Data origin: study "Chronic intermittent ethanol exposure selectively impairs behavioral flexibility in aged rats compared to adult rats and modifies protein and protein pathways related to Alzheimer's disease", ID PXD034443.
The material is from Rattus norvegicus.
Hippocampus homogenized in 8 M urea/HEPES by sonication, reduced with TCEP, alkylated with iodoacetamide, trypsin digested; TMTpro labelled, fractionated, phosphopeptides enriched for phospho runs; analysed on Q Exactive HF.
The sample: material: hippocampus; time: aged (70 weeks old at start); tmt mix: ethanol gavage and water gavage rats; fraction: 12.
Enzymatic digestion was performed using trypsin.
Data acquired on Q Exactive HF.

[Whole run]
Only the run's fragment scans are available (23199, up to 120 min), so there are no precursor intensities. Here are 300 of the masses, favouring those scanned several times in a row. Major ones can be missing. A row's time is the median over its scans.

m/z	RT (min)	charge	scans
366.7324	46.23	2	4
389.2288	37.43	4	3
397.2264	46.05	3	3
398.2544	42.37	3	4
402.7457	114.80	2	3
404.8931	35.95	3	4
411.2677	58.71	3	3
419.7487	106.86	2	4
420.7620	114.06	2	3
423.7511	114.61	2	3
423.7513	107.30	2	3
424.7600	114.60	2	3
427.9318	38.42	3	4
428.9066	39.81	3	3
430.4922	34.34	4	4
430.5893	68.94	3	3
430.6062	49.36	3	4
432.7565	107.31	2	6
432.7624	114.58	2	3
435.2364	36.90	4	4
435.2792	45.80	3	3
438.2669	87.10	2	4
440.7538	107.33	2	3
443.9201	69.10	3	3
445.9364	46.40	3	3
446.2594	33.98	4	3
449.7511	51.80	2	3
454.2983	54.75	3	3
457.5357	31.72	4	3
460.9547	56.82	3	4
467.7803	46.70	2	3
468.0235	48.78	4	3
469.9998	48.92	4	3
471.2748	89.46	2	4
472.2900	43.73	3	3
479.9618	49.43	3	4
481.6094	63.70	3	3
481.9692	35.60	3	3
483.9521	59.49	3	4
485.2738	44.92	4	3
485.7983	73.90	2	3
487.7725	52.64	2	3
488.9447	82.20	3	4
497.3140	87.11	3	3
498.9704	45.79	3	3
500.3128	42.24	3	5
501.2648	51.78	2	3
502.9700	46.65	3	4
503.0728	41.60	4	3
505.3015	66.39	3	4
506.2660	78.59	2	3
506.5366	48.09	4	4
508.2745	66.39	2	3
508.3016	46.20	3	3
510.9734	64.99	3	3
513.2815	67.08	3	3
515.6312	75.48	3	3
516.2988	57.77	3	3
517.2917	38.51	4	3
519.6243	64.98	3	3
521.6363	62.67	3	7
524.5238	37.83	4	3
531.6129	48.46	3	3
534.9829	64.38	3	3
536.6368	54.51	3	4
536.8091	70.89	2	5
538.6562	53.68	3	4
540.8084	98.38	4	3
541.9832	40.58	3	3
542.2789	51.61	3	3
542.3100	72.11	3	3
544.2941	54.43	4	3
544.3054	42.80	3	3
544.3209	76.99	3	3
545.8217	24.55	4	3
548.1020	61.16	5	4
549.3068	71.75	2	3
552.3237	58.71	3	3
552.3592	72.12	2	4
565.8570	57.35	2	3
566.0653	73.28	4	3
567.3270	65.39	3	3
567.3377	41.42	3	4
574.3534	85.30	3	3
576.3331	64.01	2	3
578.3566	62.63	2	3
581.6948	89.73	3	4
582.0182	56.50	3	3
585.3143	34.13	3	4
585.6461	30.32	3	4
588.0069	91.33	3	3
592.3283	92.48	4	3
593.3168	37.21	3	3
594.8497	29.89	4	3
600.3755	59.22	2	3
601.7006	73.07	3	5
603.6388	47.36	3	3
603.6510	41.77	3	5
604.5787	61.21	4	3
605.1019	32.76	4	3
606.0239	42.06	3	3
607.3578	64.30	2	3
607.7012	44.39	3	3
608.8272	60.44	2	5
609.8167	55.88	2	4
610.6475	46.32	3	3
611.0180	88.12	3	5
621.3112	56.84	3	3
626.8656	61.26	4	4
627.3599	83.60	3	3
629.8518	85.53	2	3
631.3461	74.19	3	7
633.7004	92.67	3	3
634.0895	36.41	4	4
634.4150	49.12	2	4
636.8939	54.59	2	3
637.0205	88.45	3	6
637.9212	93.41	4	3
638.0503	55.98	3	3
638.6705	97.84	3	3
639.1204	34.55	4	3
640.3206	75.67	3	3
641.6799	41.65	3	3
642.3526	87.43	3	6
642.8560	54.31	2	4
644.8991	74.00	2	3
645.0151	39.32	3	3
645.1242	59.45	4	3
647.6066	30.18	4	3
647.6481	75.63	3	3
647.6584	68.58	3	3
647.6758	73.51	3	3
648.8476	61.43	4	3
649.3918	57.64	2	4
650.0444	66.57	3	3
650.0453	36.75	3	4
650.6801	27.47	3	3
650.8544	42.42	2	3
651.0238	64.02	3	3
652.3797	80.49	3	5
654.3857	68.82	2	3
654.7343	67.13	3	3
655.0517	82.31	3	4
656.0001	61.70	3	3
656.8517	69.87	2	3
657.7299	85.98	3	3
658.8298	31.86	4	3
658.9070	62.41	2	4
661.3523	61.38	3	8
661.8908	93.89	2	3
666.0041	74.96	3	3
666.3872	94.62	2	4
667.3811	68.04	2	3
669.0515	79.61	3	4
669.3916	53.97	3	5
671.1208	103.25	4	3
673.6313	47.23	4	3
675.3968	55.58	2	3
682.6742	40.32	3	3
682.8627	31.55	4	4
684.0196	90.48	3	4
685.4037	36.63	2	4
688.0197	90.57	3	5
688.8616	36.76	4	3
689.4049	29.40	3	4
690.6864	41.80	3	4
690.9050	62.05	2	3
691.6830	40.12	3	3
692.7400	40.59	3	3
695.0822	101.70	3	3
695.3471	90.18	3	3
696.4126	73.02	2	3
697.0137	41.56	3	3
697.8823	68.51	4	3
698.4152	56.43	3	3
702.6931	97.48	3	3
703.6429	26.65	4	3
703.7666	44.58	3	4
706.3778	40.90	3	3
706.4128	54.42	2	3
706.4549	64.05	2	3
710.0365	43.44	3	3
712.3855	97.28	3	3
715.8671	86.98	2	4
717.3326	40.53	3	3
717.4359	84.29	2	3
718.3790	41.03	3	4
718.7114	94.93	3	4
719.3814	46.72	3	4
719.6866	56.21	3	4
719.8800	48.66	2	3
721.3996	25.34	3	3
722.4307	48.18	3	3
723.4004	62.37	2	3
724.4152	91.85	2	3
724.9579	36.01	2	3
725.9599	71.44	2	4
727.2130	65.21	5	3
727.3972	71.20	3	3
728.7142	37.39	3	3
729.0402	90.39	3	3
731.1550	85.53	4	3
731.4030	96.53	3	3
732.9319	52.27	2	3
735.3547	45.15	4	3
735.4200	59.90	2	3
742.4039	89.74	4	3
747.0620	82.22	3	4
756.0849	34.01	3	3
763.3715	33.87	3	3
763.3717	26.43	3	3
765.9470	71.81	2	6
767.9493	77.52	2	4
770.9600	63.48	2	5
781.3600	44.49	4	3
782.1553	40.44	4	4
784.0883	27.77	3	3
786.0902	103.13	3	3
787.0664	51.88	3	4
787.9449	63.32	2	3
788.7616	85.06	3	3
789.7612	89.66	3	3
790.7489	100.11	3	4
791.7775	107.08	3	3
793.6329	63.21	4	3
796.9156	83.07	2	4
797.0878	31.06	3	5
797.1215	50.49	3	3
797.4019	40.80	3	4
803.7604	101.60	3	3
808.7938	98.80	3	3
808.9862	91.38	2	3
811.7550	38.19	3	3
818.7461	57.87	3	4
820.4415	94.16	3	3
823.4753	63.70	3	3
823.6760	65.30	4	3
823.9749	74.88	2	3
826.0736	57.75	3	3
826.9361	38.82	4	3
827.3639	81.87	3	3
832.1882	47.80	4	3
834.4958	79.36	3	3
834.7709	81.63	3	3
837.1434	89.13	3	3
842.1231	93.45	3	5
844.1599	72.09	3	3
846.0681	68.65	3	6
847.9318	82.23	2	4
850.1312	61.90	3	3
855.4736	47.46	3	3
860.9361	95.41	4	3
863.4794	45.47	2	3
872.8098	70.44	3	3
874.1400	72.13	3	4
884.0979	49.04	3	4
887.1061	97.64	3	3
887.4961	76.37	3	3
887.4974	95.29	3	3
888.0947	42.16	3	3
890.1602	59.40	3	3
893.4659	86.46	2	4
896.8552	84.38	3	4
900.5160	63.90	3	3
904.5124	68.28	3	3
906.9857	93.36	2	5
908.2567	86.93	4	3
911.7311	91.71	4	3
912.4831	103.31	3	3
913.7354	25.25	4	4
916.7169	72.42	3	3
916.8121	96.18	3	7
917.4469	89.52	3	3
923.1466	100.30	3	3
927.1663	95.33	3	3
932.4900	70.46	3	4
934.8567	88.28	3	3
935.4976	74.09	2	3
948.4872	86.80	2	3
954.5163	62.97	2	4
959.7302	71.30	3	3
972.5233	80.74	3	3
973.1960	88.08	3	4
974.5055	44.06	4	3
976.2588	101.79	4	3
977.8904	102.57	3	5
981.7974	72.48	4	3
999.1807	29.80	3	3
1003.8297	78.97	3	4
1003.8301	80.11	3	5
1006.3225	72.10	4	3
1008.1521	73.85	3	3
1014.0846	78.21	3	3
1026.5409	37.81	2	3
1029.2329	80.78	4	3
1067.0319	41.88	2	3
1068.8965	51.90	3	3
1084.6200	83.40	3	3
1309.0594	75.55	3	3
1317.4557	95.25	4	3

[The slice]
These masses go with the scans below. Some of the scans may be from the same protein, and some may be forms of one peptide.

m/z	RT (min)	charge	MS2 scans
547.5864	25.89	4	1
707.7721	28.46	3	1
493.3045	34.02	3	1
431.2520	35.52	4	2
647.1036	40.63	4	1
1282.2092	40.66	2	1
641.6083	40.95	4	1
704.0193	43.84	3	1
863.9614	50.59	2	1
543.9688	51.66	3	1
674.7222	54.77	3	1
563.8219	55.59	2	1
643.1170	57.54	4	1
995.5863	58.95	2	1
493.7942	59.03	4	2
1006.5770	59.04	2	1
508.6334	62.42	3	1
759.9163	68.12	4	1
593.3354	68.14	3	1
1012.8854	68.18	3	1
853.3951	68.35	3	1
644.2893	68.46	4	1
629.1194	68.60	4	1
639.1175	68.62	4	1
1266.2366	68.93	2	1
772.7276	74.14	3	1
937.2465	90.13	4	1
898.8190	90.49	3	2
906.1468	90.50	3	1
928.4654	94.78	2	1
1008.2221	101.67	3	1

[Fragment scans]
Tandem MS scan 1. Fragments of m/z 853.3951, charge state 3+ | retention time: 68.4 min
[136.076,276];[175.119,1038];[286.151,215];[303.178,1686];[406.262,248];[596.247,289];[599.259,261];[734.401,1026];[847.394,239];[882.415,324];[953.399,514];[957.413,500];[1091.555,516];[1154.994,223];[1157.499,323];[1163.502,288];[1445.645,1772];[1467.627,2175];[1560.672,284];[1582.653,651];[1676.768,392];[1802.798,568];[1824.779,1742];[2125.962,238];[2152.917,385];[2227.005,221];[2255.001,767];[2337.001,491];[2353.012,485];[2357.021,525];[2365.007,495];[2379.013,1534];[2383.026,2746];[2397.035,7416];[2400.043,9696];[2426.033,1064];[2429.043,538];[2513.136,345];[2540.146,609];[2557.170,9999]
Proposed sequence: (+304.21)-TVNDLEDSYGQQWTYEQR and a sodium ion in place of a proton (+21.982 Da), position not fixed by the fragments (confidence 40%)
From: Sodium/potassium-transporting ATPase subunit alpha-3 (Atp1a3, P06687), if the peptide is right
Fragment annotation: 1445.645 [y(11)], 1824.779 [y(14)], 303.178 [y(2)], 175.119 [y(1)], 734.401 [b(4)], 1582.653 [y(12)], 1676.768 [b(12)], 2152.917 [y(17)], 882.415 [y(6)], 136.076 [immonium Y], 406.262 [b(1)], 847.394 [precursor-H2O+++], 286.151 [y(2)-NH3]

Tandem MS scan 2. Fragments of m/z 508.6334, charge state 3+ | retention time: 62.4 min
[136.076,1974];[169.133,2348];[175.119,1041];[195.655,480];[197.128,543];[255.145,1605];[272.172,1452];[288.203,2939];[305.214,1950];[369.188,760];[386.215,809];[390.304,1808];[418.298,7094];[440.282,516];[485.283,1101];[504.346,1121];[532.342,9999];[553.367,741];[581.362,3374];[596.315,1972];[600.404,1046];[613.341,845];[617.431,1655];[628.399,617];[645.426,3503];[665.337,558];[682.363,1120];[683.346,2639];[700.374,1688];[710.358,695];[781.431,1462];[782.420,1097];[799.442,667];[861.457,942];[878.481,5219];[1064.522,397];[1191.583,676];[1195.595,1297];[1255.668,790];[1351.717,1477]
Proposed sequence: unidentified

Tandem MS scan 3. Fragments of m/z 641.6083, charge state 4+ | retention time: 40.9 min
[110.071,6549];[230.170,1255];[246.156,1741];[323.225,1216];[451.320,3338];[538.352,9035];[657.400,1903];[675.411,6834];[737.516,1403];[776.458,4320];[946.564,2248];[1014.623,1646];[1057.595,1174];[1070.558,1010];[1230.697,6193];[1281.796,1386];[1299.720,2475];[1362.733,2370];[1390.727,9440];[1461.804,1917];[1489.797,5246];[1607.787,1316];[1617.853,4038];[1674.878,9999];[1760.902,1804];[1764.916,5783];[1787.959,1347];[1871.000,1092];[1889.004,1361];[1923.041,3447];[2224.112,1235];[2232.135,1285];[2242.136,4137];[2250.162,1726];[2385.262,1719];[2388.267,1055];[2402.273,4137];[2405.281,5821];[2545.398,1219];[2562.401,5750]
Proposed sequence: (+304.21)-K(+304.21)YNTDC(+57.02)VQGLTHSK(+304.21) (confidence 99%)
From: Sodium/potassium-transporting ATPase subunit alpha-3 (Atp1a3, P06687)
Fragment annotation: 1674.878 [b(9)], 1390.727 [b(6)], 538.352 [y(2)], 675.411 [y(3)], 110.071 [immonium H], 1230.697 [b(5)], 1489.797 [b(7)], 776.458 [y(4)], 1617.853 [b(8)], 451.320 [y(1)], 1362.733 [a(6)], 946.564 [y(6)], 1461.804 [a(7)], 657.400 [y(3)-H2O], 1014.623 [b(3)], 737.516 [b(1)], 1889.004 [b(11)], 1787.959 [b(10)], 1057.595 [y(7)-NH3], 1871.000 [b(11)-H2O]

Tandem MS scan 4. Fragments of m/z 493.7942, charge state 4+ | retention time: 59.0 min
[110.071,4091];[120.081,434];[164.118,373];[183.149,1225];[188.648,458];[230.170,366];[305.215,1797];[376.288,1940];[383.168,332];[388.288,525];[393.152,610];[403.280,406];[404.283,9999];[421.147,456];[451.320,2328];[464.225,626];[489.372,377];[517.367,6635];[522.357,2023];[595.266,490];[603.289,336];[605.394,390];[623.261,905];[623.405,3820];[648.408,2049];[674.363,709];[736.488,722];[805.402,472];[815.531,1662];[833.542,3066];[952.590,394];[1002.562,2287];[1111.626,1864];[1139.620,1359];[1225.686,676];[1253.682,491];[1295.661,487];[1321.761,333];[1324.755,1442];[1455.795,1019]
Proposed sequence: (+304.21)-VIMVT(-18.01)GDHPITAK(+304.21) (confidence 55%); or (+304.21)-VIMVTGD(-18.01)HPITAK(+304.21) (confidence 35%)
These differ only in where the modification sits.
From: Sodium/potassium-transporting ATPase subunit alpha-3 (Atp1a3, P06687) (or a close relative)
Fragment annotation (best match): 404.283 [b(1)], 517.367 [b(2)], 110.071 [immonium H], 623.405 [y(3)], 833.542 [y(5)], 451.320 [y(1)], 1002.562 [b(7)], 648.408 [b(3)], 522.357 [y(2)], 376.288 [a(1)], 1111.626 [a(8)], 305.215 [whole tag], 815.531 [y(5)-H2O], 1324.755 [y(10)], 1139.620 [b(8)], 1455.795 [y(11)], 736.488 [y(4)], 1225.686 [y(9)], 393.152 [int. T(-18.01)GDH], 952.590 [y(6)-H2O], 605.394 [y(3)-H2O], 489.372 [a(2)]

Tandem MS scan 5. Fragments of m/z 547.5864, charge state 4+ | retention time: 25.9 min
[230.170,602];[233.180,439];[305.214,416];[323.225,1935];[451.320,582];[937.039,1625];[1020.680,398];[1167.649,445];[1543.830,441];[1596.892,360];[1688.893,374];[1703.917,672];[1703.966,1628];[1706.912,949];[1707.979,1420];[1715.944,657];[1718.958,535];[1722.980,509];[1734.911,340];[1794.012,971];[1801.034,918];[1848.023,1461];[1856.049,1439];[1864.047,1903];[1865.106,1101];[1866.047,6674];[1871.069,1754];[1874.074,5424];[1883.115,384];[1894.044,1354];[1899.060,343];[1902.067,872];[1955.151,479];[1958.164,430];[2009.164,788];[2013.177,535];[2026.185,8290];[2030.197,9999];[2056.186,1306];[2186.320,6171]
Proposed sequence: no reliable match

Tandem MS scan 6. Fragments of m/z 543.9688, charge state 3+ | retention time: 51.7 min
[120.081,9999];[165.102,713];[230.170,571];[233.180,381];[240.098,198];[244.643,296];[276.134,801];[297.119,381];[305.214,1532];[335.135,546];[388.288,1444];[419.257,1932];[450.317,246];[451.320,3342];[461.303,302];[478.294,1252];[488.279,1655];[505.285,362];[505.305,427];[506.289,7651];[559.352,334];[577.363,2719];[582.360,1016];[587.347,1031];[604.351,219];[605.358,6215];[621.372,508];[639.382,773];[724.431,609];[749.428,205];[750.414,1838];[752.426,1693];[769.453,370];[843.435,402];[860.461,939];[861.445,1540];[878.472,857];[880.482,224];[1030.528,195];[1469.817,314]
Proposed sequence: (+304.21)-NSVFQ(-17.03)QGMK(+304.21) (confidence 45%); or (+304.21)-NSVFQQ(-17.03)GMK(+304.21) (confidence 45%)
These differ only in where the modification sits.
From: Sodium/potassium-transporting ATPase subunit alpha-3 (Atp1a3, P06687) (or a close relative)
Fragment annotation (best match): 120.081 [immonium F], 506.289 [b(2)], 605.358 [b(3)], 451.320 [y(1)], 577.363 [a(3)], 419.257 [b(1)], 750.414 [y(4)-NH3], 752.426 [b(4)], 488.279 [b(2)-H2O], 861.445 [y(5)-NH3], 305.214 [whole tag], 478.294 [a(2)], 587.347 [b(3)-H2O], 582.360 [y(2)], 878.472 [y(5)], 639.382 [y(3)], 724.431 [a(4)], 621.372 [y(3)-H2O], 297.119 [int. Q(-17.03)QG], 749.428 [y(4)-H2O], 240.098 [int. Q(-17.03)Q], 1030.528 [b(7)-H2O]

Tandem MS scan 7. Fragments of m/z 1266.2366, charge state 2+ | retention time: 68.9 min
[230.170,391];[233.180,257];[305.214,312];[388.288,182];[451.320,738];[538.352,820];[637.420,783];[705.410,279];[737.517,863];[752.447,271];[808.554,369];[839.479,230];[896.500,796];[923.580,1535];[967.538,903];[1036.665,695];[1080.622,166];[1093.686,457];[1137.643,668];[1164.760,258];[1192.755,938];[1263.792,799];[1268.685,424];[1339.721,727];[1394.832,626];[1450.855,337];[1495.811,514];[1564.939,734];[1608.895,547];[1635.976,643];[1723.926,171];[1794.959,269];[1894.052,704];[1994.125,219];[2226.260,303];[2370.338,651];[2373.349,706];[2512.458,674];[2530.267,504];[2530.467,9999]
Proposed sequence: (+304.21)-K(+304.21)ADIGVAMGIAGSDVSK(+304.21) (confidence 99%)
From: Sodium/potassium-transporting ATPase subunit alpha-3 (Atp1a3, P06687)
Fragment annotation: 923.580 [b(3)], 1192.755 [b(6)], 967.538 [y(7)], 737.517 [b(1)], 538.352 [y(2)], 1263.792 [b(7)], 896.500 [y(6)], 637.420 [y(3)], 451.320 [y(1)], 1564.939 [b(10)], 1339.721 [y(11)], 1036.665 [b(4)], 1137.643 [y(9)], 1635.976 [b(11)], 1394.832 [b(8)], 1608.895 [y(14)], 1495.811 [y(13)], 1093.686 [b(5)], 1268.685 [y(10)], 808.554 [b(2)], 305.214 [whole tag], 752.447 [y(4)], 1794.959 [y(16)], 1164.760 [a(6)], 839.479 [y(5)], 1994.125 [b(15)], 1723.926 [y(15)], 1080.622 [y(8)]

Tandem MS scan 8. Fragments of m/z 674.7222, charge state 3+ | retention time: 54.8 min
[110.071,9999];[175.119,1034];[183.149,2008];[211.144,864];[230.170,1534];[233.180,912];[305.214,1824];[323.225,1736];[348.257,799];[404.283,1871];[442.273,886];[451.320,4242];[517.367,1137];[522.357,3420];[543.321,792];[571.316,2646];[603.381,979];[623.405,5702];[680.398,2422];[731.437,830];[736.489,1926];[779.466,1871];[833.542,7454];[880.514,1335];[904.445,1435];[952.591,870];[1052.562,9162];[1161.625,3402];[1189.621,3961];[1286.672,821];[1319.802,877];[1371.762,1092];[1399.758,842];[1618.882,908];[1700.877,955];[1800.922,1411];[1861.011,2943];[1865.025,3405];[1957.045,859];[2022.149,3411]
Proposed sequence: (+304.21)-VIM(+31.99)VTGDHPITAK(+304.21) (confidence 90%)
From: Sodium/potassium-transporting ATPase subunit alpha-3 (Atp1a3, P06687) (or a close relative)
Fragment annotation: 110.071 [immonium H], 1052.562 [b(7)], 833.542 [y(5)], 623.405 [y(3)], 451.320 [y(1)], 1189.621 [b(8)], 522.357 [y(2)], 2022.149 [precursor], 1161.625 [a(8)], 680.398 [b(3)], 183.149 [int. PI-CO], 736.489 [y(4)], 404.283 [b(1)], 779.466 [b(4)], 305.214 [whole tag], 880.514 [b(5)], 517.367 [b(2)], 1371.762 [a(10)], 1618.882 [y(12)], 952.591 [y(6)-H2O], 211.144 [int. PI], 1399.758 [b(10)], 1286.672 [b(9)], 543.321 [y(7)++]

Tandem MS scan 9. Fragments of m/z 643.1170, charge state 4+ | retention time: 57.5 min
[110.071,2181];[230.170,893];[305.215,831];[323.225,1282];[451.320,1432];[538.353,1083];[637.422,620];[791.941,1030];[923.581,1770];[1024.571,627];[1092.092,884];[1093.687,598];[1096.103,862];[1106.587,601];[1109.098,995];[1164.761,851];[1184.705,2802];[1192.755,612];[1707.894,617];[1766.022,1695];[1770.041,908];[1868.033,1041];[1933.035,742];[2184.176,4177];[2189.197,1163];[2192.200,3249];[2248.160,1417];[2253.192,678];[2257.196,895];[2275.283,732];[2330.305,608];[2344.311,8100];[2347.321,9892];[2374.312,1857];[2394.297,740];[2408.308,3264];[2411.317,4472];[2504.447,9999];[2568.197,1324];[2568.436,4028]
Proposed sequence: (+304.21)-K(+304.21)ADIGVAM(+15.99)GIAGSDVSK(+304.21), carrying a sodium ion in place of a proton (+21.982 Da) at an undetermined site (confidence 40%)
From: Sodium/potassium-transporting ATPase subunit alpha-3 (Atp1a3, P06687), if the peptide is right
Fragment annotation: 923.581 [b(3)], 451.320 [y(1)], 538.353 [y(2)], 1164.761 [a(6)], 305.215 [whole tag], 1933.035 [b(14)], 637.422 [y(3)], 1192.755 [b(6)], 1093.687 [b(5)]

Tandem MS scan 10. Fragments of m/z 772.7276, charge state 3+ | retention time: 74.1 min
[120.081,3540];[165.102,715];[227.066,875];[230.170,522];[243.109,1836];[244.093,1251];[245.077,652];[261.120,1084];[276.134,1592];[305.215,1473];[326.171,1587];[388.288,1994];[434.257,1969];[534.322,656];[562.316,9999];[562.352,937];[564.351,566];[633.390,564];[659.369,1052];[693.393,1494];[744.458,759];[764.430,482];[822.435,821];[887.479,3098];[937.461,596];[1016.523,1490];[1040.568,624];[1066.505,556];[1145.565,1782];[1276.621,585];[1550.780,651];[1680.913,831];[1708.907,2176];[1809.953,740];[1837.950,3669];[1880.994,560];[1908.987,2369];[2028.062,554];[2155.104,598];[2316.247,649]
Proposed sequence: (+304.21)-EQPLDEEMK(+304.21)EAFQN (confidence 99%)
From: Sodium/potassium-transporting ATPase subunit alpha-3 (Atp1a3, P06687)
Fragment annotation: 562.316 [b(2)], 1837.950 [b(10)], 120.081 [immonium F], 887.479 [b(5)], 1908.987 [b(11)], 1708.907 [b(9)], 434.257 [b(1)], 243.109 [y(2)-H2O], 1145.565 [b(7)], 276.134 [int. FQ], 326.171 [int. PLD], 693.393 [int. EMK(+304.21)], 1016.523 [b(6)], 305.215 [whole tag], 244.093 [y(2)-NH3], 261.120 [y(2)], 659.369 [b(3)], 562.352 [int. K(+304.21)E], 227.066 [int. DE-H2O], 1680.913 [a(9)], 822.435 [int. EEMK(+304.21)], 1809.953 [a(10)], 534.322 [a(2)], 245.077 [int. DE], 1040.568 [y(6)], 564.351 [int. MK(+304.21)], 633.390 [int. K(+304.21)EA], 1880.994 [a(11)], 764.430 [int. MK(+304.21)EA]

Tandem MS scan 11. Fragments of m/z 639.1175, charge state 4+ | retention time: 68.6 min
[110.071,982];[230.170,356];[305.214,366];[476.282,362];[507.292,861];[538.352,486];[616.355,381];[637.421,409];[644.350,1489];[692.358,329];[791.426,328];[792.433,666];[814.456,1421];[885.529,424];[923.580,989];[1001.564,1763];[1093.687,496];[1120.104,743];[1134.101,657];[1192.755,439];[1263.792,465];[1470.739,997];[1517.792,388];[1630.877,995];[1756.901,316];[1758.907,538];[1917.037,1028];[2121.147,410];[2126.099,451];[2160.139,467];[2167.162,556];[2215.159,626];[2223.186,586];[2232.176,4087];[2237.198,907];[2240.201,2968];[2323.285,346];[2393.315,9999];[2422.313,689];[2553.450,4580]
Proposed sequence: (+304.21)-K(+304.21)ADIGVAMGIAGSDVSK(+304.21), carrying a sodium ion in place of a proton (+21.982 Da) at an undetermined site (confidence 40%)
From: Sodium/potassium-transporting ATPase subunit alpha-3 (Atp1a3, P06687), if the peptide is right
Fragment annotation: 2553.450 [precursor], 1917.037 [b(14)], 1630.877 [y(14)], 923.580 [b(3)], 1093.687 [b(5)], 538.352 [y(2)], 1263.792 [b(7)], 1192.755 [b(6)], 637.421 [y(3)], 1517.792 [y(13)], 305.214 [whole tag]

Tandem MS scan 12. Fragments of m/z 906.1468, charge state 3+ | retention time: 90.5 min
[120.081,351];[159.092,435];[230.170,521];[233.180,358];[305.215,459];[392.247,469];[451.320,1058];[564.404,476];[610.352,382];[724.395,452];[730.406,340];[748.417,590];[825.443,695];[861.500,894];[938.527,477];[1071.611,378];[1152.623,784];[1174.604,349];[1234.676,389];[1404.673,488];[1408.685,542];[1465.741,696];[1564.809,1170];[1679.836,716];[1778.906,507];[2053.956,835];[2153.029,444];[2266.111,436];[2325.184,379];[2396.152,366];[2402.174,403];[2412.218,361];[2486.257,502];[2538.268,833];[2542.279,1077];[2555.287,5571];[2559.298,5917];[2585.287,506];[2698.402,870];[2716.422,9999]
Proposed sequence: unidentified

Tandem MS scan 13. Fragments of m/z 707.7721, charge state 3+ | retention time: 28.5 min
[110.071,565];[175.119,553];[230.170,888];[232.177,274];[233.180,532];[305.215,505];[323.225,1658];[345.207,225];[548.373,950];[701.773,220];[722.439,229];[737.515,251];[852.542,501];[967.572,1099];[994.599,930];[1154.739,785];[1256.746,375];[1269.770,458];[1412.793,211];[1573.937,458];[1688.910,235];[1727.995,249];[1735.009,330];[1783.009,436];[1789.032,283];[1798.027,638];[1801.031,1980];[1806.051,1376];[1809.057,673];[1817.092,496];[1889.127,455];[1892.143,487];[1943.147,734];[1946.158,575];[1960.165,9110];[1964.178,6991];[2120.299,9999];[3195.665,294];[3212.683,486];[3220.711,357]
Proposed sequence: (+304.21)-K(+304.21)DDK(+304.21)SSPK(+304.21) (confidence 90%)
From: Sodium/potassium-transporting ATPase subunit alpha-3 (Atp1a3, P06687)
Fragment annotation: 967.572 [b(3)], 548.373 [y(2)], 1154.739 [y(5)], 305.215 [whole tag], 852.542 [b(2)], 1269.770 [y(6)], 1573.937 [b(6)], 737.515 [b(1)], 722.439 [y(4)], 701.773 [precursor-H2O+++]

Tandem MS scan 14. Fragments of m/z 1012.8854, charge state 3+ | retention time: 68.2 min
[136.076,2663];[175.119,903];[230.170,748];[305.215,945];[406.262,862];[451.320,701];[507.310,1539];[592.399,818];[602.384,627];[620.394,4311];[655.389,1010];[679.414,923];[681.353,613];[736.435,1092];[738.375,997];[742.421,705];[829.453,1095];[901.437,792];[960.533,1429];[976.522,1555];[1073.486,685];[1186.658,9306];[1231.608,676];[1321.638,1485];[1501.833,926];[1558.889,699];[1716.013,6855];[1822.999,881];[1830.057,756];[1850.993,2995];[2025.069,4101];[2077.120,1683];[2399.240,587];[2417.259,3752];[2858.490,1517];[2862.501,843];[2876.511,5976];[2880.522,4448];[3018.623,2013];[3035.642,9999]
Proposed sequence: (+304.21)-TTLPQDC(+57.02)SNPK(+304.21)PIFSSPINGVR (confidence 99%)
From: Beta-galactosidase (Glb1, A6I3N5)
Fragment annotation: 1186.658 [y(11)], 1716.013 [y(13)], 620.394 [b(3)], 2417.259 [y(19)], 1850.993 [b(11)], 2077.120 [y(16)], 976.522 [y(9)], 507.310 [b(2)], 1321.638 [b(9)], 960.533 [b(6)], 829.453 [y(8)], 655.389 [y(6)], 305.215 [whole tag], 175.119 [y(1)], 1822.999 [a(11)], 406.262 [b(1)], 592.399 [a(3)], 1830.057 [y(14)], 742.421 [y(7)], 602.384 [b(3)-H2O], 2399.240 [y(19)-H2O]

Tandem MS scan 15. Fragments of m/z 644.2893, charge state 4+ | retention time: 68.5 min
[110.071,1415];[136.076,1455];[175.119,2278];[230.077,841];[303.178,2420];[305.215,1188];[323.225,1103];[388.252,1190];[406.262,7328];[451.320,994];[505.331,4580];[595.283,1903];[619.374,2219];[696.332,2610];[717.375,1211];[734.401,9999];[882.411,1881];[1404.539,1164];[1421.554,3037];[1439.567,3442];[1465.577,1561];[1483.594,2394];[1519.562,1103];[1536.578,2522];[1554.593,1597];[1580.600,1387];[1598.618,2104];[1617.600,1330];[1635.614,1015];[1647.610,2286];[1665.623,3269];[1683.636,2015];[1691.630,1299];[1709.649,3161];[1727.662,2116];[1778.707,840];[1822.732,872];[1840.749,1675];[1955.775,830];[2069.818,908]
Proposed sequence: (+304.21)-TVNDLEDSYGQQWTYEQR and a calcium ion in place of two protons (+37.947 Da), position not fixed by the fragments (confidence 90%)
From: Sodium/potassium-transporting ATPase subunit alpha-3 (Atp1a3, P06687)
Fragment annotation: 734.401 [b(4)], 406.262 [b(1)], 505.331 [b(2)], 1709.649 [y(13)-H2O], 696.332 [y(5)], 303.178 [y(2)], 175.119 [y(1)], 619.374 [b(3)], 1727.662 [y(13)], 1598.618 [y(12)], 595.283 [y(4)], 882.411 [y(6)], 1840.749 [y(14)], 136.076 [immonium Y], 1580.600 [y(12)-H2O], 717.375 [b(4)-NH3], 305.215 [whole tag], 2069.818 [y(16)], 1822.732 [y(14)-H2O], 230.077 [int. ND], 1955.775 [y(15)]

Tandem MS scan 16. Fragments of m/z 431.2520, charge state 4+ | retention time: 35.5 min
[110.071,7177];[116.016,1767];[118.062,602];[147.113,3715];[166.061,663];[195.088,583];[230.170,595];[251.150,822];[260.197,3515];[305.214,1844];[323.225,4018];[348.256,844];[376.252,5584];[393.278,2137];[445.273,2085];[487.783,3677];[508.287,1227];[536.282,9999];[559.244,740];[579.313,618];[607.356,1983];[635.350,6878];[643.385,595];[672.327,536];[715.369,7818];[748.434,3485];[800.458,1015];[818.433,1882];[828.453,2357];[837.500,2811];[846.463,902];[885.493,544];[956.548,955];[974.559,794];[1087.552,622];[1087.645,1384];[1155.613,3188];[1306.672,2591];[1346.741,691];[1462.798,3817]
Proposed sequence: (+304.21)-AC(+57.02)VIHGTDLK(+304.21) (confidence 99%)
From: Sodium/potassium-transporting ATPase subunit alpha-3 (Atp1a3, P06687)
Fragment annotation: 536.282 [b(2)], 110.071 [immonium H], 635.350 [b(3)], 376.252 [b(1)], 487.783 [y(6)++], 748.434 [b(4)], 837.500 [y(5)], 607.356 [a(3)], 305.214 [whole tag], 1087.645 [y(7)], 508.287 [a(2)], 956.548 [y(6)-H2O], 348.256 [a(1)], 251.150 [int. IH], 974.559 [y(6)], 1346.741 [y(9)], 195.088 [int. HG], 885.493 [b(5)]

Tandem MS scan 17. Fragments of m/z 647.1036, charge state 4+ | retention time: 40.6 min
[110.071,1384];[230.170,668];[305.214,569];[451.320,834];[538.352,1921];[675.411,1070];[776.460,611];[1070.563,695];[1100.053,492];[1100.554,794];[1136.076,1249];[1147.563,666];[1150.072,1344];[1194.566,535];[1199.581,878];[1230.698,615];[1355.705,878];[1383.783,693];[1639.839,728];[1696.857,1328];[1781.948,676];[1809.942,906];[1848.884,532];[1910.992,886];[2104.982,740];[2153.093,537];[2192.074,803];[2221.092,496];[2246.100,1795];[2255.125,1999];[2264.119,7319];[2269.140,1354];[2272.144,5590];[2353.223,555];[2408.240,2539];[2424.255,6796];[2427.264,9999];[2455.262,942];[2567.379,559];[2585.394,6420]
Proposed sequence: no reliable match

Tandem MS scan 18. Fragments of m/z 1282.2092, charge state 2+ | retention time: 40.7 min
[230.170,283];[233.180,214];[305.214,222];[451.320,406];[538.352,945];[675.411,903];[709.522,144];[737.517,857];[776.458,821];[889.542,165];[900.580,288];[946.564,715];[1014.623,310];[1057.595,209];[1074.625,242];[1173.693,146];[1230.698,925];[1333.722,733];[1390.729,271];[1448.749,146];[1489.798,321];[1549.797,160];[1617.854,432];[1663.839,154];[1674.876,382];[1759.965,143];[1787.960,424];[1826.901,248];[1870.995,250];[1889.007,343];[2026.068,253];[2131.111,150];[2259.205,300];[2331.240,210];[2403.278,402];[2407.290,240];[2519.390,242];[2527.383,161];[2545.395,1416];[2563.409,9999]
The same neutral mass as scan 3, in a different charge state and at about the same time. The peaks in common include that scan's b(9), b(10), b(11), y(1), y(2), y(3), y(4) and y(6).
Proposed sequence: (+304.21)-K(+304.21)YNTDC(+57.02)VQGLTHSK(+304.21) (confidence 99%)
From: Sodium/potassium-transporting ATPase subunit alpha-3 (Atp1a3, P06687)
Fragment annotation: 2563.409 [precursor], 538.352 [y(2)], 1230.698 [b(5)], 675.411 [y(3)], 737.517 [b(1)], 776.458 [y(4)], 1333.722 [y(9)], 946.564 [y(6)], 1617.854 [b(8)], 1787.960 [b(10)], 451.320 [y(1)], 1674.876 [b(9)], 1889.007 [b(11)], 1489.798 [b(7)], 1014.623 [b(3)], 900.580 [b(2)], 1390.729 [b(6)], 2026.068 [b(12)], 1870.995 [b(11)-H2O], 1826.901 [y(13)], 1074.625 [y(7)], 305.214 [whole tag], 1057.595 [y(7)-NH3], 889.542 [y(5)], 1549.797 [y(11)], 1663.839 [y(12)], 1448.749 [y(10)], 1173.693 [y(8)], 709.522 [a(1)], 1759.965 [a(10)]

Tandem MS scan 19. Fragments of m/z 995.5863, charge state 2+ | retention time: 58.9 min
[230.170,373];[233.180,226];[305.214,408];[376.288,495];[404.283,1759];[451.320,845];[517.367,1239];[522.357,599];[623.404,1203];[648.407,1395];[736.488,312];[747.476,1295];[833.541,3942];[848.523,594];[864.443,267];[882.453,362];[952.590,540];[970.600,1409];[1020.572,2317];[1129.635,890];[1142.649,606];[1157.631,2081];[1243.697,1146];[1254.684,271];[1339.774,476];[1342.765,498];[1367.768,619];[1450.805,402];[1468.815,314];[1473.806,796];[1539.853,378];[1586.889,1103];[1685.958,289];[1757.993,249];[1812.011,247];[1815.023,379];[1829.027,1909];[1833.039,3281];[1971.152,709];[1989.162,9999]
Compared with scan 8, this peptide measures about 31.99 Da lighter. Recurring here: scan 8's b(1), b(2), y(1), y(2), y(3), y(4) and y(5). Moved by the same mass: scan 8's b(3) to 648.407, b(4) to 747.476, b(5) to 848.523, b(7) to 1020.572, b(8) to 1157.631.
Proposed sequence: (+304.21)-VIMVTGDHPITAK(+304.21) (confidence 99%)
From: Sodium/potassium-transporting ATPase subunit alpha-3 (Atp1a3, P06687) (or a close relative)
Fragment annotation: 833.541 [y(5)], 1020.572 [b(7)], 1157.631 [b(8)], 404.283 [b(1)], 970.600 [y(6)], 648.407 [b(3)], 747.476 [b(4)], 517.367 [b(2)], 623.404 [y(3)], 1243.697 [y(9)], 1586.889 [y(12)], 1129.635 [a(8)], 451.320 [y(1)], 1473.806 [y(11)], 1367.768 [b(10)], 1142.649 [y(8)], 522.357 [y(2)], 848.523 [b(5)], 952.590 [y(6)-H2O], 1342.765 [y(10)], 376.288 [a(1)], 1339.774 [a(10)], 305.214 [whole tag], 1450.805 [b(11)-H2O], 1539.853 [b(12)], 1468.815 [b(11)], 736.488 [y(4)], 1254.684 [b(9)]

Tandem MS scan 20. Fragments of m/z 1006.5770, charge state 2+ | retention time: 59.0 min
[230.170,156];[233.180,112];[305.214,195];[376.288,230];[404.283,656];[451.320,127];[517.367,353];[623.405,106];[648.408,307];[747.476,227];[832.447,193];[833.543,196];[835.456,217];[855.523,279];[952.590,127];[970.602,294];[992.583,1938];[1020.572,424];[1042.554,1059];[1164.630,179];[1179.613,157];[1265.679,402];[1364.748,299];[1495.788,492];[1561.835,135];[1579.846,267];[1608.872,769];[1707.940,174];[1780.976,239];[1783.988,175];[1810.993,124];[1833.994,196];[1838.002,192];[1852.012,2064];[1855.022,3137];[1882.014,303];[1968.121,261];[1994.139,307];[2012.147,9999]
Relative to scan 19, the neutral mass is about 21.98 Da heavier. Shared peaks include scan 19's b(1), b(2), b(3), b(4), y(1), y(3), y(5) and y(6). Moved by the same mass: that scan's b(7) to 1042.554, b(8) to 1179.613, b(12) to 1561.835, y(8) to 1164.630, y(9) to 1265.679.
Proposed sequence: (+304.21)-VIMVTGDHPITAK(+304.21) and a sodium ion in place of a proton (+21.982 Da), position not fixed by the fragments (confidence 90%)
From: Sodium/potassium-transporting ATPase subunit alpha-3 (Atp1a3, P06687) (or a close relative)
Fragment annotation: 2012.147 [precursor], 1042.554 [b(7)], 1608.872 [y(12)], 404.283 [b(1)], 1495.788 [y(11)], 1265.679 [y(9)], 517.367 [b(2)], 648.408 [b(3)], 1364.748 [y(10)], 970.602 [y(6)], 376.288 [a(1)], 747.476 [b(4)], 833.543 [y(5)], 305.214 [whole tag], 1164.630 [y(8)], 1179.613 [b(8)], 1561.835 [b(12)], 952.590 [y(6)-H2O], 451.320 [y(1)], 623.405 [y(3)]

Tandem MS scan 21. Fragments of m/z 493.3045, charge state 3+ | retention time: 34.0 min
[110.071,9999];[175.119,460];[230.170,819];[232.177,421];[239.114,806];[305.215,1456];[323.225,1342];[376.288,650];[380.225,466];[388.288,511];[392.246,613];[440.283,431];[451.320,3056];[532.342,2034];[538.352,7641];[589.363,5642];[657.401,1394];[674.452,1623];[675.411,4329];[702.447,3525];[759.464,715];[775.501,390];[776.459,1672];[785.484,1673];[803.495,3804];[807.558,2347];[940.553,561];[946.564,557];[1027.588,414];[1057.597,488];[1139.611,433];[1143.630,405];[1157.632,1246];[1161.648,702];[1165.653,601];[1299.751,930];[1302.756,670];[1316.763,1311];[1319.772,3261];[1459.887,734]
Relative to scan 18, this peptide measures about 1085.51 Da lighter. Shared peaks include that scan's y(1), y(2), y(3), y(4) and y(6). Shifted by that mass: that scan's b(8) to 532.342 (b(2) here), b(9) to 589.363 (b(3) here), b(10) to 702.447 (b(4) here), b(11) to 803.495 (b(5) here), b(12) to 940.553 (b(6) here).
Proposed sequence: (+304.21)-VQGLTHSK(+304.21) (confidence 99%)
From: Sodium/potassium-transporting ATPase subunit alpha-3 (Atp1a3, P06687)
Fragment annotation: 110.071 [immonium H], 538.352 [y(2)], 589.363 [b(3)], 675.411 [y(3)], 803.495 [b(5)], 702.447 [b(4)], 451.320 [y(1)], 532.342 [b(2)], 785.484 [b(5)-H2O], 776.459 [y(4)], 674.452 [a(4)], 305.215 [whole tag], 657.401 [y(3)-H2O], 239.114 [int. TH], 376.288 [a(1)], 940.553 [b(6)], 946.564 [y(6)], 1057.597 [y(7)-NH3], 1027.588 [b(7)], 775.501 [a(5)]

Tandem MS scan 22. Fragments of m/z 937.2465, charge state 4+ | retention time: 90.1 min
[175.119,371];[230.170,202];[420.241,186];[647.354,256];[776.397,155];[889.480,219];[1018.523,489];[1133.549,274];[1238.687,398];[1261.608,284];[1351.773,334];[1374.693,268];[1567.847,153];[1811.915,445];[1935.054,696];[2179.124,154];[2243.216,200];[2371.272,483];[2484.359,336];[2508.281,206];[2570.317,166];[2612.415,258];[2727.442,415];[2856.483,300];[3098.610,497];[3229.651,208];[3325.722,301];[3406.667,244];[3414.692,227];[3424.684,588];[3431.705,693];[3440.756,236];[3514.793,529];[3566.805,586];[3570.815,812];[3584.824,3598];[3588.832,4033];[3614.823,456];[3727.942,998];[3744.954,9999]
Proposed sequence: (+304.21)-DK(+304.21)EQELSEEDK(+304.21)QLQDELEMLVER (confidence 99%)
From: 26S proteasome non-ATPase regulatory subunit 2 (Psmd2, Q4FZT9)
Fragment annotation: 1935.054 [y(13)], 1018.523 [y(8)], 1811.915 [b(10)], 1238.687 [b(5)], 175.119 [y(1)], 1351.773 [b(6)], 3325.722 [b(20)-H2O], 1261.608 [y(10)], 1133.549 [y(9)], 1374.693 [y(11)], 647.354 [y(5)], 889.480 [y(7)], 2508.281 [y(18)], 420.241 [b(1)], 776.397 [y(6)], 2179.124 [y(15)], 1567.847 [b(8)]

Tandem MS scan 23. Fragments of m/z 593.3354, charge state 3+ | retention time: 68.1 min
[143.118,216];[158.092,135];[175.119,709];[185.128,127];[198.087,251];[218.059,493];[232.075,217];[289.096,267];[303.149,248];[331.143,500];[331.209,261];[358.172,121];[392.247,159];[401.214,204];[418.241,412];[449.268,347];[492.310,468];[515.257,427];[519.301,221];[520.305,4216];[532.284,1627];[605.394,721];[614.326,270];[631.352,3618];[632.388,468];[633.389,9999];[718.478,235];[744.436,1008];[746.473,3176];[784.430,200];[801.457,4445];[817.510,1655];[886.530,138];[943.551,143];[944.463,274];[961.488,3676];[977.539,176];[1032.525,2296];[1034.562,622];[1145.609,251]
Proposed sequence: (+304.21)-SGALLAC(+57.02)GIVNSGVR (confidence 99%)
From: 26S proteasome non-ATPase regulatory subunit 2 (Psmd2, Q4FZT9)
Fragment annotation: 633.389 [b(4)], 801.457 [y(8)], 520.305 [b(3)], 961.488 [y(9)], 631.352 [y(6)], 746.473 [b(5)], 1032.525 [y(10)], 817.510 [b(6)], 532.284 [y(5)], 744.436 [y(7)], 605.394 [a(4)], 175.119 [y(1)], 1034.562 [b(8)], 331.143 [int. C(+57.02)GI], 218.059 [int. C(+57.02)G], 492.310 [a(3)], 515.257 [y(5)-NH3], 418.241 [y(4)], 449.268 [b(2)], 944.463 [y(9)-NH3], 614.326 [y(6)-NH3], 289.096 [int. AC(+57.02)G], 331.209 [y(3)], 1145.609 [y(11)], 718.478 [a(5)], 232.075 [int. AC(+57.02)], 401.214 [y(4)-NH3], 784.430 [y(8)-NH3], 977.539 [b(7)], 392.247 [b(1)], 158.092 [y(1)-NH3], 185.128 [int. AL], 358.172 [int. VNSG]

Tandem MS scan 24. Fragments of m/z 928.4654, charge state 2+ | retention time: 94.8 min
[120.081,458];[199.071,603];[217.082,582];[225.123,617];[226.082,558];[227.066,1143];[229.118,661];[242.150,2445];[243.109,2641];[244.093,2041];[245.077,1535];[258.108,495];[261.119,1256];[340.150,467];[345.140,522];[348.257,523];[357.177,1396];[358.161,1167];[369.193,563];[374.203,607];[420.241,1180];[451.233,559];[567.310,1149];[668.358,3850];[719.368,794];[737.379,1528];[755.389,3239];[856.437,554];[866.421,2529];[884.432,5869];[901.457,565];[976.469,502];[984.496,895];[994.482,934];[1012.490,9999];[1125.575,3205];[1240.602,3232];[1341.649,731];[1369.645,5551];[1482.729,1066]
Proposed sequence: (+304.21)-DFTSEQIDEILQN (confidence 99%)
From: Sodium/potassium-transporting ATPase subunit alpha-3 (Atp1a3, P06687)
Fragment annotation: 1012.490 [b(6)], 884.432 [b(5)], 1369.645 [b(9)], 668.358 [b(3)], 755.389 [b(4)], 1240.602 [b(8)], 1125.575 [b(7)], 243.109 [y(2)-H2O], 866.421 [b(5)-H2O], 242.150 [int. QI], 244.093 [y(2)-NH3], 245.077 [int. DE], 737.379 [b(4)-H2O], 357.177 [y(3)-NH3], 261.119 [y(2)], 420.241 [b(1)], 358.161 [int. IDE], 567.310 [b(2)], 227.066 [int. DE-H2O], 1482.729 [b(10)], 994.482 [b(6)-H2O], 984.496 [a(6)], 1341.649 [a(9)], 229.118 [int. ID], 374.203 [y(3)], 199.071 [int. SE-H2O], 217.082 [int. SE], 856.437 [a(5)], 345.140 [int. SEQ], 258.108 [int. EQ], 340.150 [int. IDE-H2O], 120.081 [immonium F]

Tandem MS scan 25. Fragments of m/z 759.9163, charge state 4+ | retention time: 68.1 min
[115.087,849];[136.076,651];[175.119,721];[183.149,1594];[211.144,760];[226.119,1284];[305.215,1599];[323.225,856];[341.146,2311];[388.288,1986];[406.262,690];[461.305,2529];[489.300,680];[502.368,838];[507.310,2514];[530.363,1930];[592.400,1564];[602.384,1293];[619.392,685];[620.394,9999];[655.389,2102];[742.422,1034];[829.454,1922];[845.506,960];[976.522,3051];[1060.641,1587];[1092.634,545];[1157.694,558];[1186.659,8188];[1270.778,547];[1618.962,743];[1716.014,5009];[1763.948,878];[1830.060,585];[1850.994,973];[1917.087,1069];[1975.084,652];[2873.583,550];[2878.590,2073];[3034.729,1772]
The same neutral mass as scan 14, at another charge and at about the same time. Recurring here: that scan's y(1), y(6), y(7), y(8), y(9), y(11), y(13) and y(14).
Proposed sequence: (+304.21)-TTLPQDC(+57.02)SNPK(+304.21)PIFSSPINGVR (confidence 99%)
From: Beta-galactosidase (Glb1, A6I3N5)
Fragment annotation: 620.394 [b(3)], 1186.659 [y(11)], 1716.014 [y(13)], 976.522 [y(9)], 507.310 [b(2)], 341.146 [int. PQD], 655.389 [y(6)], 530.363 [int. PK(+304.21)], 829.454 [y(8)], 305.215 [whole tag], 183.149 [int. LP-CO], 592.400 [a(3)], 602.384 [b(3)-H2O], 226.119 [int. PQ], 1917.087 [y(15)], 742.422 [y(7)], 1850.994 [b(11)], 845.506 [b(5)], 502.368 [int. PK(+304.21)-CO], 211.144 [int. LP], 1618.962 [y(12)], 175.119 [y(1)], 406.262 [b(1)], 489.300 [b(2)-H2O], 1830.060 [y(14)]

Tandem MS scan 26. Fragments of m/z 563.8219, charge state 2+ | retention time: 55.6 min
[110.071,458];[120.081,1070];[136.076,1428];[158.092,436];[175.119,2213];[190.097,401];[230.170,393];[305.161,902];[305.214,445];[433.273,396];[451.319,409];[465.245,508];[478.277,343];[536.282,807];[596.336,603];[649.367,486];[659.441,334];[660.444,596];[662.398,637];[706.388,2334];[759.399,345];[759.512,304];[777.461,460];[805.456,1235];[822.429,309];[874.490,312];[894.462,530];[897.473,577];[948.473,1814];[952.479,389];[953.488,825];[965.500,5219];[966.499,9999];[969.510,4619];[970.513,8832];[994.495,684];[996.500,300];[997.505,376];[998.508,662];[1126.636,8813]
Proposed sequence: (+304.21)-C(+57.02)ALGVFR (confidence 99%)
From: 26S proteasome non-ATPase regulatory subunit 2 (Psmd2, Q4FZT9)
Fragment annotation: 1126.636 [precursor], 706.388 [b(4)], 175.119 [y(1)], 805.456 [b(5)], 120.081 [immonium F], 305.161 [y(2)-NH3], 536.282 [b(2)], 662.398 [y(6)], 465.245 [b(1)], 649.367 [b(3)], 777.461 [a(5)], 305.214 [whole tag], 158.092 [y(1)-NH3], 478.277 [y(4)]

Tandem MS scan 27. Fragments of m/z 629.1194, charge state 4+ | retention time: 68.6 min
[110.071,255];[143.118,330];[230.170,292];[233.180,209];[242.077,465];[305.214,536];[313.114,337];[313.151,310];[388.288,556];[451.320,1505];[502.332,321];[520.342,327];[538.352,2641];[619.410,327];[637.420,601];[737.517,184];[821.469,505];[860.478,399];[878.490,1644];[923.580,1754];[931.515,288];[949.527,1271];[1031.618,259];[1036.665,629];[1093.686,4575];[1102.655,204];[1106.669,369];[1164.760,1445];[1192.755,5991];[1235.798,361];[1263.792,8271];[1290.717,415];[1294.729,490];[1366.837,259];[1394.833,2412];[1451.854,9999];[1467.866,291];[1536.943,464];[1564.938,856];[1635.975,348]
Proposed sequence: (+304.21)-K(+304.21)ADIGVAMGIAGS(-18.01)DVSK(+304.21) (confidence 45%); or (+304.21)-K(+304.21)ADIGVAMGIAGSD(-18.01)VSK(+304.21) (confidence 45%)
These differ only in where the modification sits.
From: Sodium/potassium-transporting ATPase subunit alpha-3 (Atp1a3, P06687)
Fragment annotation (best match): 1451.854 [b(9)], 1263.792 [b(7)], 1192.755 [b(6)], 1093.686 [b(5)], 538.352 [y(2)], 1394.833 [b(8)], 923.580 [b(3)], 878.490 [y(6)], 451.320 [y(1)], 1164.760 [a(6)], 949.527 [y(7)], 1564.938 [b(10)], 1036.665 [b(4)], 637.420 [y(3)], 305.214 [whole tag], 821.469 [y(5)], 242.077 [int. GS(-18.01)D], 1536.943 [a(10)], 860.478 [y(6)-H2O], 1235.798 [a(7)], 1635.975 [b(11)], 313.114 [int. AGS(-18.01)D], 619.410 [y(3)-H2O], 520.342 [y(2)-H2O], 931.515 [y(7)-H2O], 1366.837 [a(8)], 737.517 [b(1)]

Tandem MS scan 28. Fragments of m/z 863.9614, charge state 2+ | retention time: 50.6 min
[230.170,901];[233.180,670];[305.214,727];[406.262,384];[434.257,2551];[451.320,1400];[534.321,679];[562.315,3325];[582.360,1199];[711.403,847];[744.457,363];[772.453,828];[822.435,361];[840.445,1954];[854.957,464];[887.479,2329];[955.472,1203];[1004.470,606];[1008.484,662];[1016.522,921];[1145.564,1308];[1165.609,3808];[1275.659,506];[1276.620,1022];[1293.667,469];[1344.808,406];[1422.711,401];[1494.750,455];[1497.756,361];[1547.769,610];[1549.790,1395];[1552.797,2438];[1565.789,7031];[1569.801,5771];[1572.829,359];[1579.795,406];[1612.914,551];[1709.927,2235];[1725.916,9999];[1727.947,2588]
Relative to scan 10, this peptide measures about 589.25 Da lighter. Shared peaks include scan 10's b(1), b(2), b(5), b(6) and b(7). Moved by the same mass: that scan's y(6) to 451.320 (y(1) here).
Proposed sequence: (+304.21)-EQPLDEEMK(+304.21) (confidence 99%)
From: Sodium/potassium-transporting ATPase subunit alpha-3 (Atp1a3, P06687)
Fragment annotation: 1165.609 [y(7)], 562.315 [b(2)], 434.257 [b(1)], 887.479 [b(5)], 840.445 [y(4)], 451.320 [y(1)], 1145.564 [b(7)], 955.472 [y(5)], 582.360 [y(2)], 1016.522 [b(6)], 711.403 [y(3)], 772.453 [b(4)], 305.214 [whole tag], 534.321 [a(2)], 1275.659 [y(8)-H2O], 1293.667 [y(8)], 854.957 [precursor-H2O++], 406.262 [a(1)], 744.457 [a(4)], 822.435 [y(4)-H2O]

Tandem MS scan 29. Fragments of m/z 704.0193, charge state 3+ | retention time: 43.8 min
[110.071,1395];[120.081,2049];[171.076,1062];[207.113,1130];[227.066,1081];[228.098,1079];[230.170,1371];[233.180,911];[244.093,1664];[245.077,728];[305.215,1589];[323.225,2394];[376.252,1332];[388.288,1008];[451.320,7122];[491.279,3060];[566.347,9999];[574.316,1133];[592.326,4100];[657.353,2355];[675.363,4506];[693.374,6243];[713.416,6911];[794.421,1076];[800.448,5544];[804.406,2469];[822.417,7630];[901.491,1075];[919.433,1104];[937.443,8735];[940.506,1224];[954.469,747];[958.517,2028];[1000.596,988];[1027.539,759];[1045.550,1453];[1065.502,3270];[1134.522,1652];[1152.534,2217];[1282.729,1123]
Proposed sequence: (+304.21)-ADTTEDQSGTSFDK(+304.21) (confidence 99%)
From: Sodium/potassium-transporting ATPase subunit alpha-3 (Atp1a3, P06687)
Fragment annotation: 566.347 [y(2)], 937.443 [b(6)], 822.417 [b(5)], 451.320 [y(1)], 713.416 [y(3)], 693.374 [b(4)], 800.448 [y(4)], 675.363 [b(4)-H2O], 592.326 [b(3)], 1065.502 [b(7)], 491.279 [b(2)], 804.406 [b(5)-H2O], 1152.534 [b(8)], 120.081 [immonium F], 958.517 [y(6)], 244.093 [int. DQ], 1134.522 [b(8)-H2O], 305.215 [whole tag], 1045.550 [y(7)], 376.252 [b(1)], 940.506 [y(6)-H2O], 574.316 [b(3)-H2O], 919.433 [b(6)-H2O], 227.066 [int. ED-H2O], 794.421 [a(5)], 901.491 [y(5)], 1027.539 [y(7)-H2O], 245.077 [int. ED]

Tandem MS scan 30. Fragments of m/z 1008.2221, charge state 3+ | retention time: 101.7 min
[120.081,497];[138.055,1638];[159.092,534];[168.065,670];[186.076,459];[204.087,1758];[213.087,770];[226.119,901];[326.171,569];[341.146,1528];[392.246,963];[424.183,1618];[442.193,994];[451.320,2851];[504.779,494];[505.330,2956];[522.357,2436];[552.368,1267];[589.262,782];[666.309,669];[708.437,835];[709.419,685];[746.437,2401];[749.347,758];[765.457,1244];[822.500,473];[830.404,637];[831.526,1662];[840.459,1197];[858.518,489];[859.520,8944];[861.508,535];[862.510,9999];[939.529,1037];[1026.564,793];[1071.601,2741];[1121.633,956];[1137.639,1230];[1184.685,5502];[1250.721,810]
Proposed sequence: (+304.21)-SIPSGIPDLPQDTFIQFPGWAK(+304.21) (confidence 99%)
From: Beta-galactosidase (Glb1, A6I3N5)
Fragment annotation: 862.510 [y(5)], 859.520 [b(6)], 1184.685 [b(9)], 505.330 [b(2)], 451.320 [y(1)], 1071.601 [b(8)], 522.357 [y(2)], 746.437 [b(5)], 831.526 [a(6)], 341.146 [int. PQD], 765.457 [y(4)], 1137.639 [y(7)], 442.193 [int. PQDT], 392.246 [b(1)], 226.119 [int. PQ], 708.437 [y(3)], 1250.721 [y(8)], 589.262 [int. PQDTF], 213.087 [int. PD], 666.309 [int. PDLPQD], 326.171 [int. IPD], 159.092 [immonium W], 120.081 [immonium F]

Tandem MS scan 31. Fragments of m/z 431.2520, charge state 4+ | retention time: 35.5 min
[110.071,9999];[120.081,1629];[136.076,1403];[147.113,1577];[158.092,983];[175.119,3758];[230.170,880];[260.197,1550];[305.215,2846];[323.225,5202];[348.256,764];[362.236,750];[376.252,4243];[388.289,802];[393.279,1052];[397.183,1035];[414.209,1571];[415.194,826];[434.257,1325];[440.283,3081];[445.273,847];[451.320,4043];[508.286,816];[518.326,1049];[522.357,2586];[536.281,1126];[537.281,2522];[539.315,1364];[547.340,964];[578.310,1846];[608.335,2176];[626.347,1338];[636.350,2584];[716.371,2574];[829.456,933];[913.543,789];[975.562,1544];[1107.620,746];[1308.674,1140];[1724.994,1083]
Proposed sequence: (+304.21)-AC(+57.02)VIHGTDLK(+304.21) (confidence 90%)
From: Sodium/potassium-transporting ATPase subunit alpha-3 (Atp1a3, P06687)
Fragment annotation: 110.071 [immonium H], 376.252 [b(1)], 451.320 [y(1)], 305.215 [whole tag], 636.350 [b(9)++], 536.281 [b(2)], 508.286 [a(2)], 348.256 [a(1)]

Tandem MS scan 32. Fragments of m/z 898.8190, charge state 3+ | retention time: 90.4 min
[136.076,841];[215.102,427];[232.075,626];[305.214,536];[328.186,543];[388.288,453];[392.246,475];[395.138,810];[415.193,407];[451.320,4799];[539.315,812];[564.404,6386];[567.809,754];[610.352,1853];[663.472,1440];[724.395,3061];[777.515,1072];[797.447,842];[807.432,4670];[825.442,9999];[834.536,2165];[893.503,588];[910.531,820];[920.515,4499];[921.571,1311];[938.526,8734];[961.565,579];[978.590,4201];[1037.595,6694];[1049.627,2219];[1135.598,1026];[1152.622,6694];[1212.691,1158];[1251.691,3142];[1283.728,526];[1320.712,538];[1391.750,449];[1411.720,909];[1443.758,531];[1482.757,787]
Proposed sequence: (+304.21)-SFANTLVDVC(+57.02)AYAGSGNVLK(+304.21) (confidence 99%)
From: 26S proteasome non-ATPase regulatory subunit 2 (Psmd2, Q4FZT9)
Fragment annotation: 825.442 [b(5)], 938.526 [b(6)], 1037.595 [b(7)], 1152.622 [b(8)], 564.404 [y(2)], 451.320 [y(1)], 807.432 [b(5)-H2O], 920.515 [b(6)-H2O], 978.590 [y(7)], 1251.691 [b(9)], 724.395 [b(4)], 1049.627 [y(8)], 834.536 [y(5)], 610.352 [b(3)], 663.472 [y(3)], 921.571 [y(6)], 1212.691 [y(9)], 777.515 [y(4)], 1135.598 [b(8)-NH3], 1411.720 [b(10)], 797.447 [a(5)], 136.076 [immonium Y], 910.531 [a(6)], 539.315 [b(2)], 395.138 [int. C(+57.02)AY], 1482.757 [b(11)], 232.075 [int. C(+57.02)A], 961.565 [y(7)-NH3], 328.186 [int. LVD], 305.214 [whole tag], 1443.758 [y(11)], 1283.728 [y(10)], 392.246 [b(1)], 215.102 [int. VD]

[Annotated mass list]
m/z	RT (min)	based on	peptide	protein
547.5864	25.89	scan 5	no label	-
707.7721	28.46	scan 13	(+304.21)-K(+304.21)DDK(+304.21)SSPK(+304.21)	Atp1a3
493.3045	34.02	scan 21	(+304.21)-VQGLTHSK(+304.21)	Atp1a3
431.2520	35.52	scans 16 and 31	(+304.21)-AC(+57.02)VIHGTDLK(+304.21)	Atp1a3
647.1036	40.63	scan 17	no label	-
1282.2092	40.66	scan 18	(+304.21)-K(+304.21)YNTDC(+57.02)VQGLTHSK(+304.21)	Atp1a3
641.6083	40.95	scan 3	(+304.21)-K(+304.21)YNTDC(+57.02)VQGLTHSK(+304.21)	Atp1a3
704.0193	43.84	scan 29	(+304.21)-ADTTEDQSGTSFDK(+304.21)	Atp1a3
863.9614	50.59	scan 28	(+304.21)-EQPLDEEMK(+304.21)	Atp1a3
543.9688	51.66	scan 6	(+304.21)-NSVFQ(-17.03)QGMK(+304.21) (site uncertain)	Atp1a3 (or a close relative)
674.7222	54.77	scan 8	(+304.21)-VIM(+31.99)VTGDHPITAK(+304.21)	Atp1a3 (or a close relative)
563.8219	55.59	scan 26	(+304.21)-C(+57.02)ALGVFR	Psmd2
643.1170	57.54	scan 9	(+304.21)-K(+304.21)ADIGVAM(+15.99)GIAGSDVSK(+304.21) with a sodium ion in place of a proton (+21.982 Da); the site is not settled (only a guess)	Atp1a3, if the peptide is right
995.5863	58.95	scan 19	(+304.21)-VIMVTGDHPITAK(+304.21)	Atp1a3 (or a close relative)
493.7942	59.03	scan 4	(+304.21)-VIMVT(-18.01)GDHPITAK(+304.21) (site uncertain)	Atp1a3 (or a close relative)
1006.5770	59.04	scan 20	(+304.21)-VIMVTGDHPITAK(+304.21) with a sodium ion in place of a proton (+21.982 Da); the site is not settled	Atp1a3 (or a close relative)
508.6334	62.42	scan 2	no label	-
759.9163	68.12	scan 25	(+304.21)-TTLPQDC(+57.02)SNPK(+304.21)PIFSSPINGVR	Glb1
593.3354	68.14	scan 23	(+304.21)-SGALLAC(+57.02)GIVNSGVR	Psmd2
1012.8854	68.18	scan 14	(+304.21)-TTLPQDC(+57.02)SNPK(+304.21)PIFSSPINGVR	Glb1
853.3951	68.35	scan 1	(+304.21)-TVNDLEDSYGQQWTYEQR and a sodium ion in place of a proton (+21.982 Da), position not fixed by the fragments (only a guess)	Atp1a3, if the peptide is right
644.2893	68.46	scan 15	(+304.21)-TVNDLEDSYGQQWTYEQR + a calcium ion in place of two protons (+37.947 Da) (site open)	Atp1a3
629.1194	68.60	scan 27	(+304.21)-K(+304.21)ADIGVAMGIAGS(-18.01)DVSK(+304.21) (site uncertain)	Atp1a3
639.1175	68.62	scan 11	(+304.21)-K(+304.21)ADIGVAMGIAGSDVSK(+304.21), carrying a sodium ion in place of a proton (+21.982 Da) at an undetermined site (only a guess)	Atp1a3, if the peptide is right
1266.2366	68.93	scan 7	(+304.21)-K(+304.21)ADIGVAMGIAGSDVSK(+304.21)	Atp1a3
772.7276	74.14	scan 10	(+304.21)-EQPLDEEMK(+304.21)EAFQN	Atp1a3
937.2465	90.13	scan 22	(+304.21)-DK(+304.21)EQELSEEDK(+304.21)QLQDELEMLVER	Psmd2
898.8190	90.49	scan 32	(+304.21)-SFANTLVDVC(+57.02)AYAGSGNVLK(+304.21)	Psmd2
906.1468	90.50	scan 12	no label	-
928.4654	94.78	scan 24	(+304.21)-DFTSEQIDEILQN	Atp1a3
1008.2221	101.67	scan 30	(+304.21)-SIPSGIPDLPQDTFIQFPGWAK(+304.21)	Glb1

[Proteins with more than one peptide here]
- Scans 3, 4, 6, 7, 8, 10, 13, 15, 16, 18, 19, 20, 21, 24, 27, 28, 29 and 31: 12 peptides of Sodium/potassium-transporting ATPase subunit alpha-3 (Atp1a3, P06687). These scans cover residues 5-12, 44-57, 390-403, 517-530, 603-615, 652-674, 717-733, 884-901 and 932-940 of its 1013 residues. 2 of the peptides could also come from a close relative. Scans 1, 9 and 11 may belong here too.
- Scans 14, 25 and 30: 2 peptides of Beta-galactosidase (Glb1, A6I3N5). These scans cover residues 421-442 and 559-580 of its 647 residues.
- Scans 22, 23, 26 and 32: 4 peptides of 26S proteasome non-ATPase regulatory subunit 2 (Psmd2, Q4FZT9). These scans cover residues 40-62, 251-257, 442-456 and 589-608 of its 908 residues.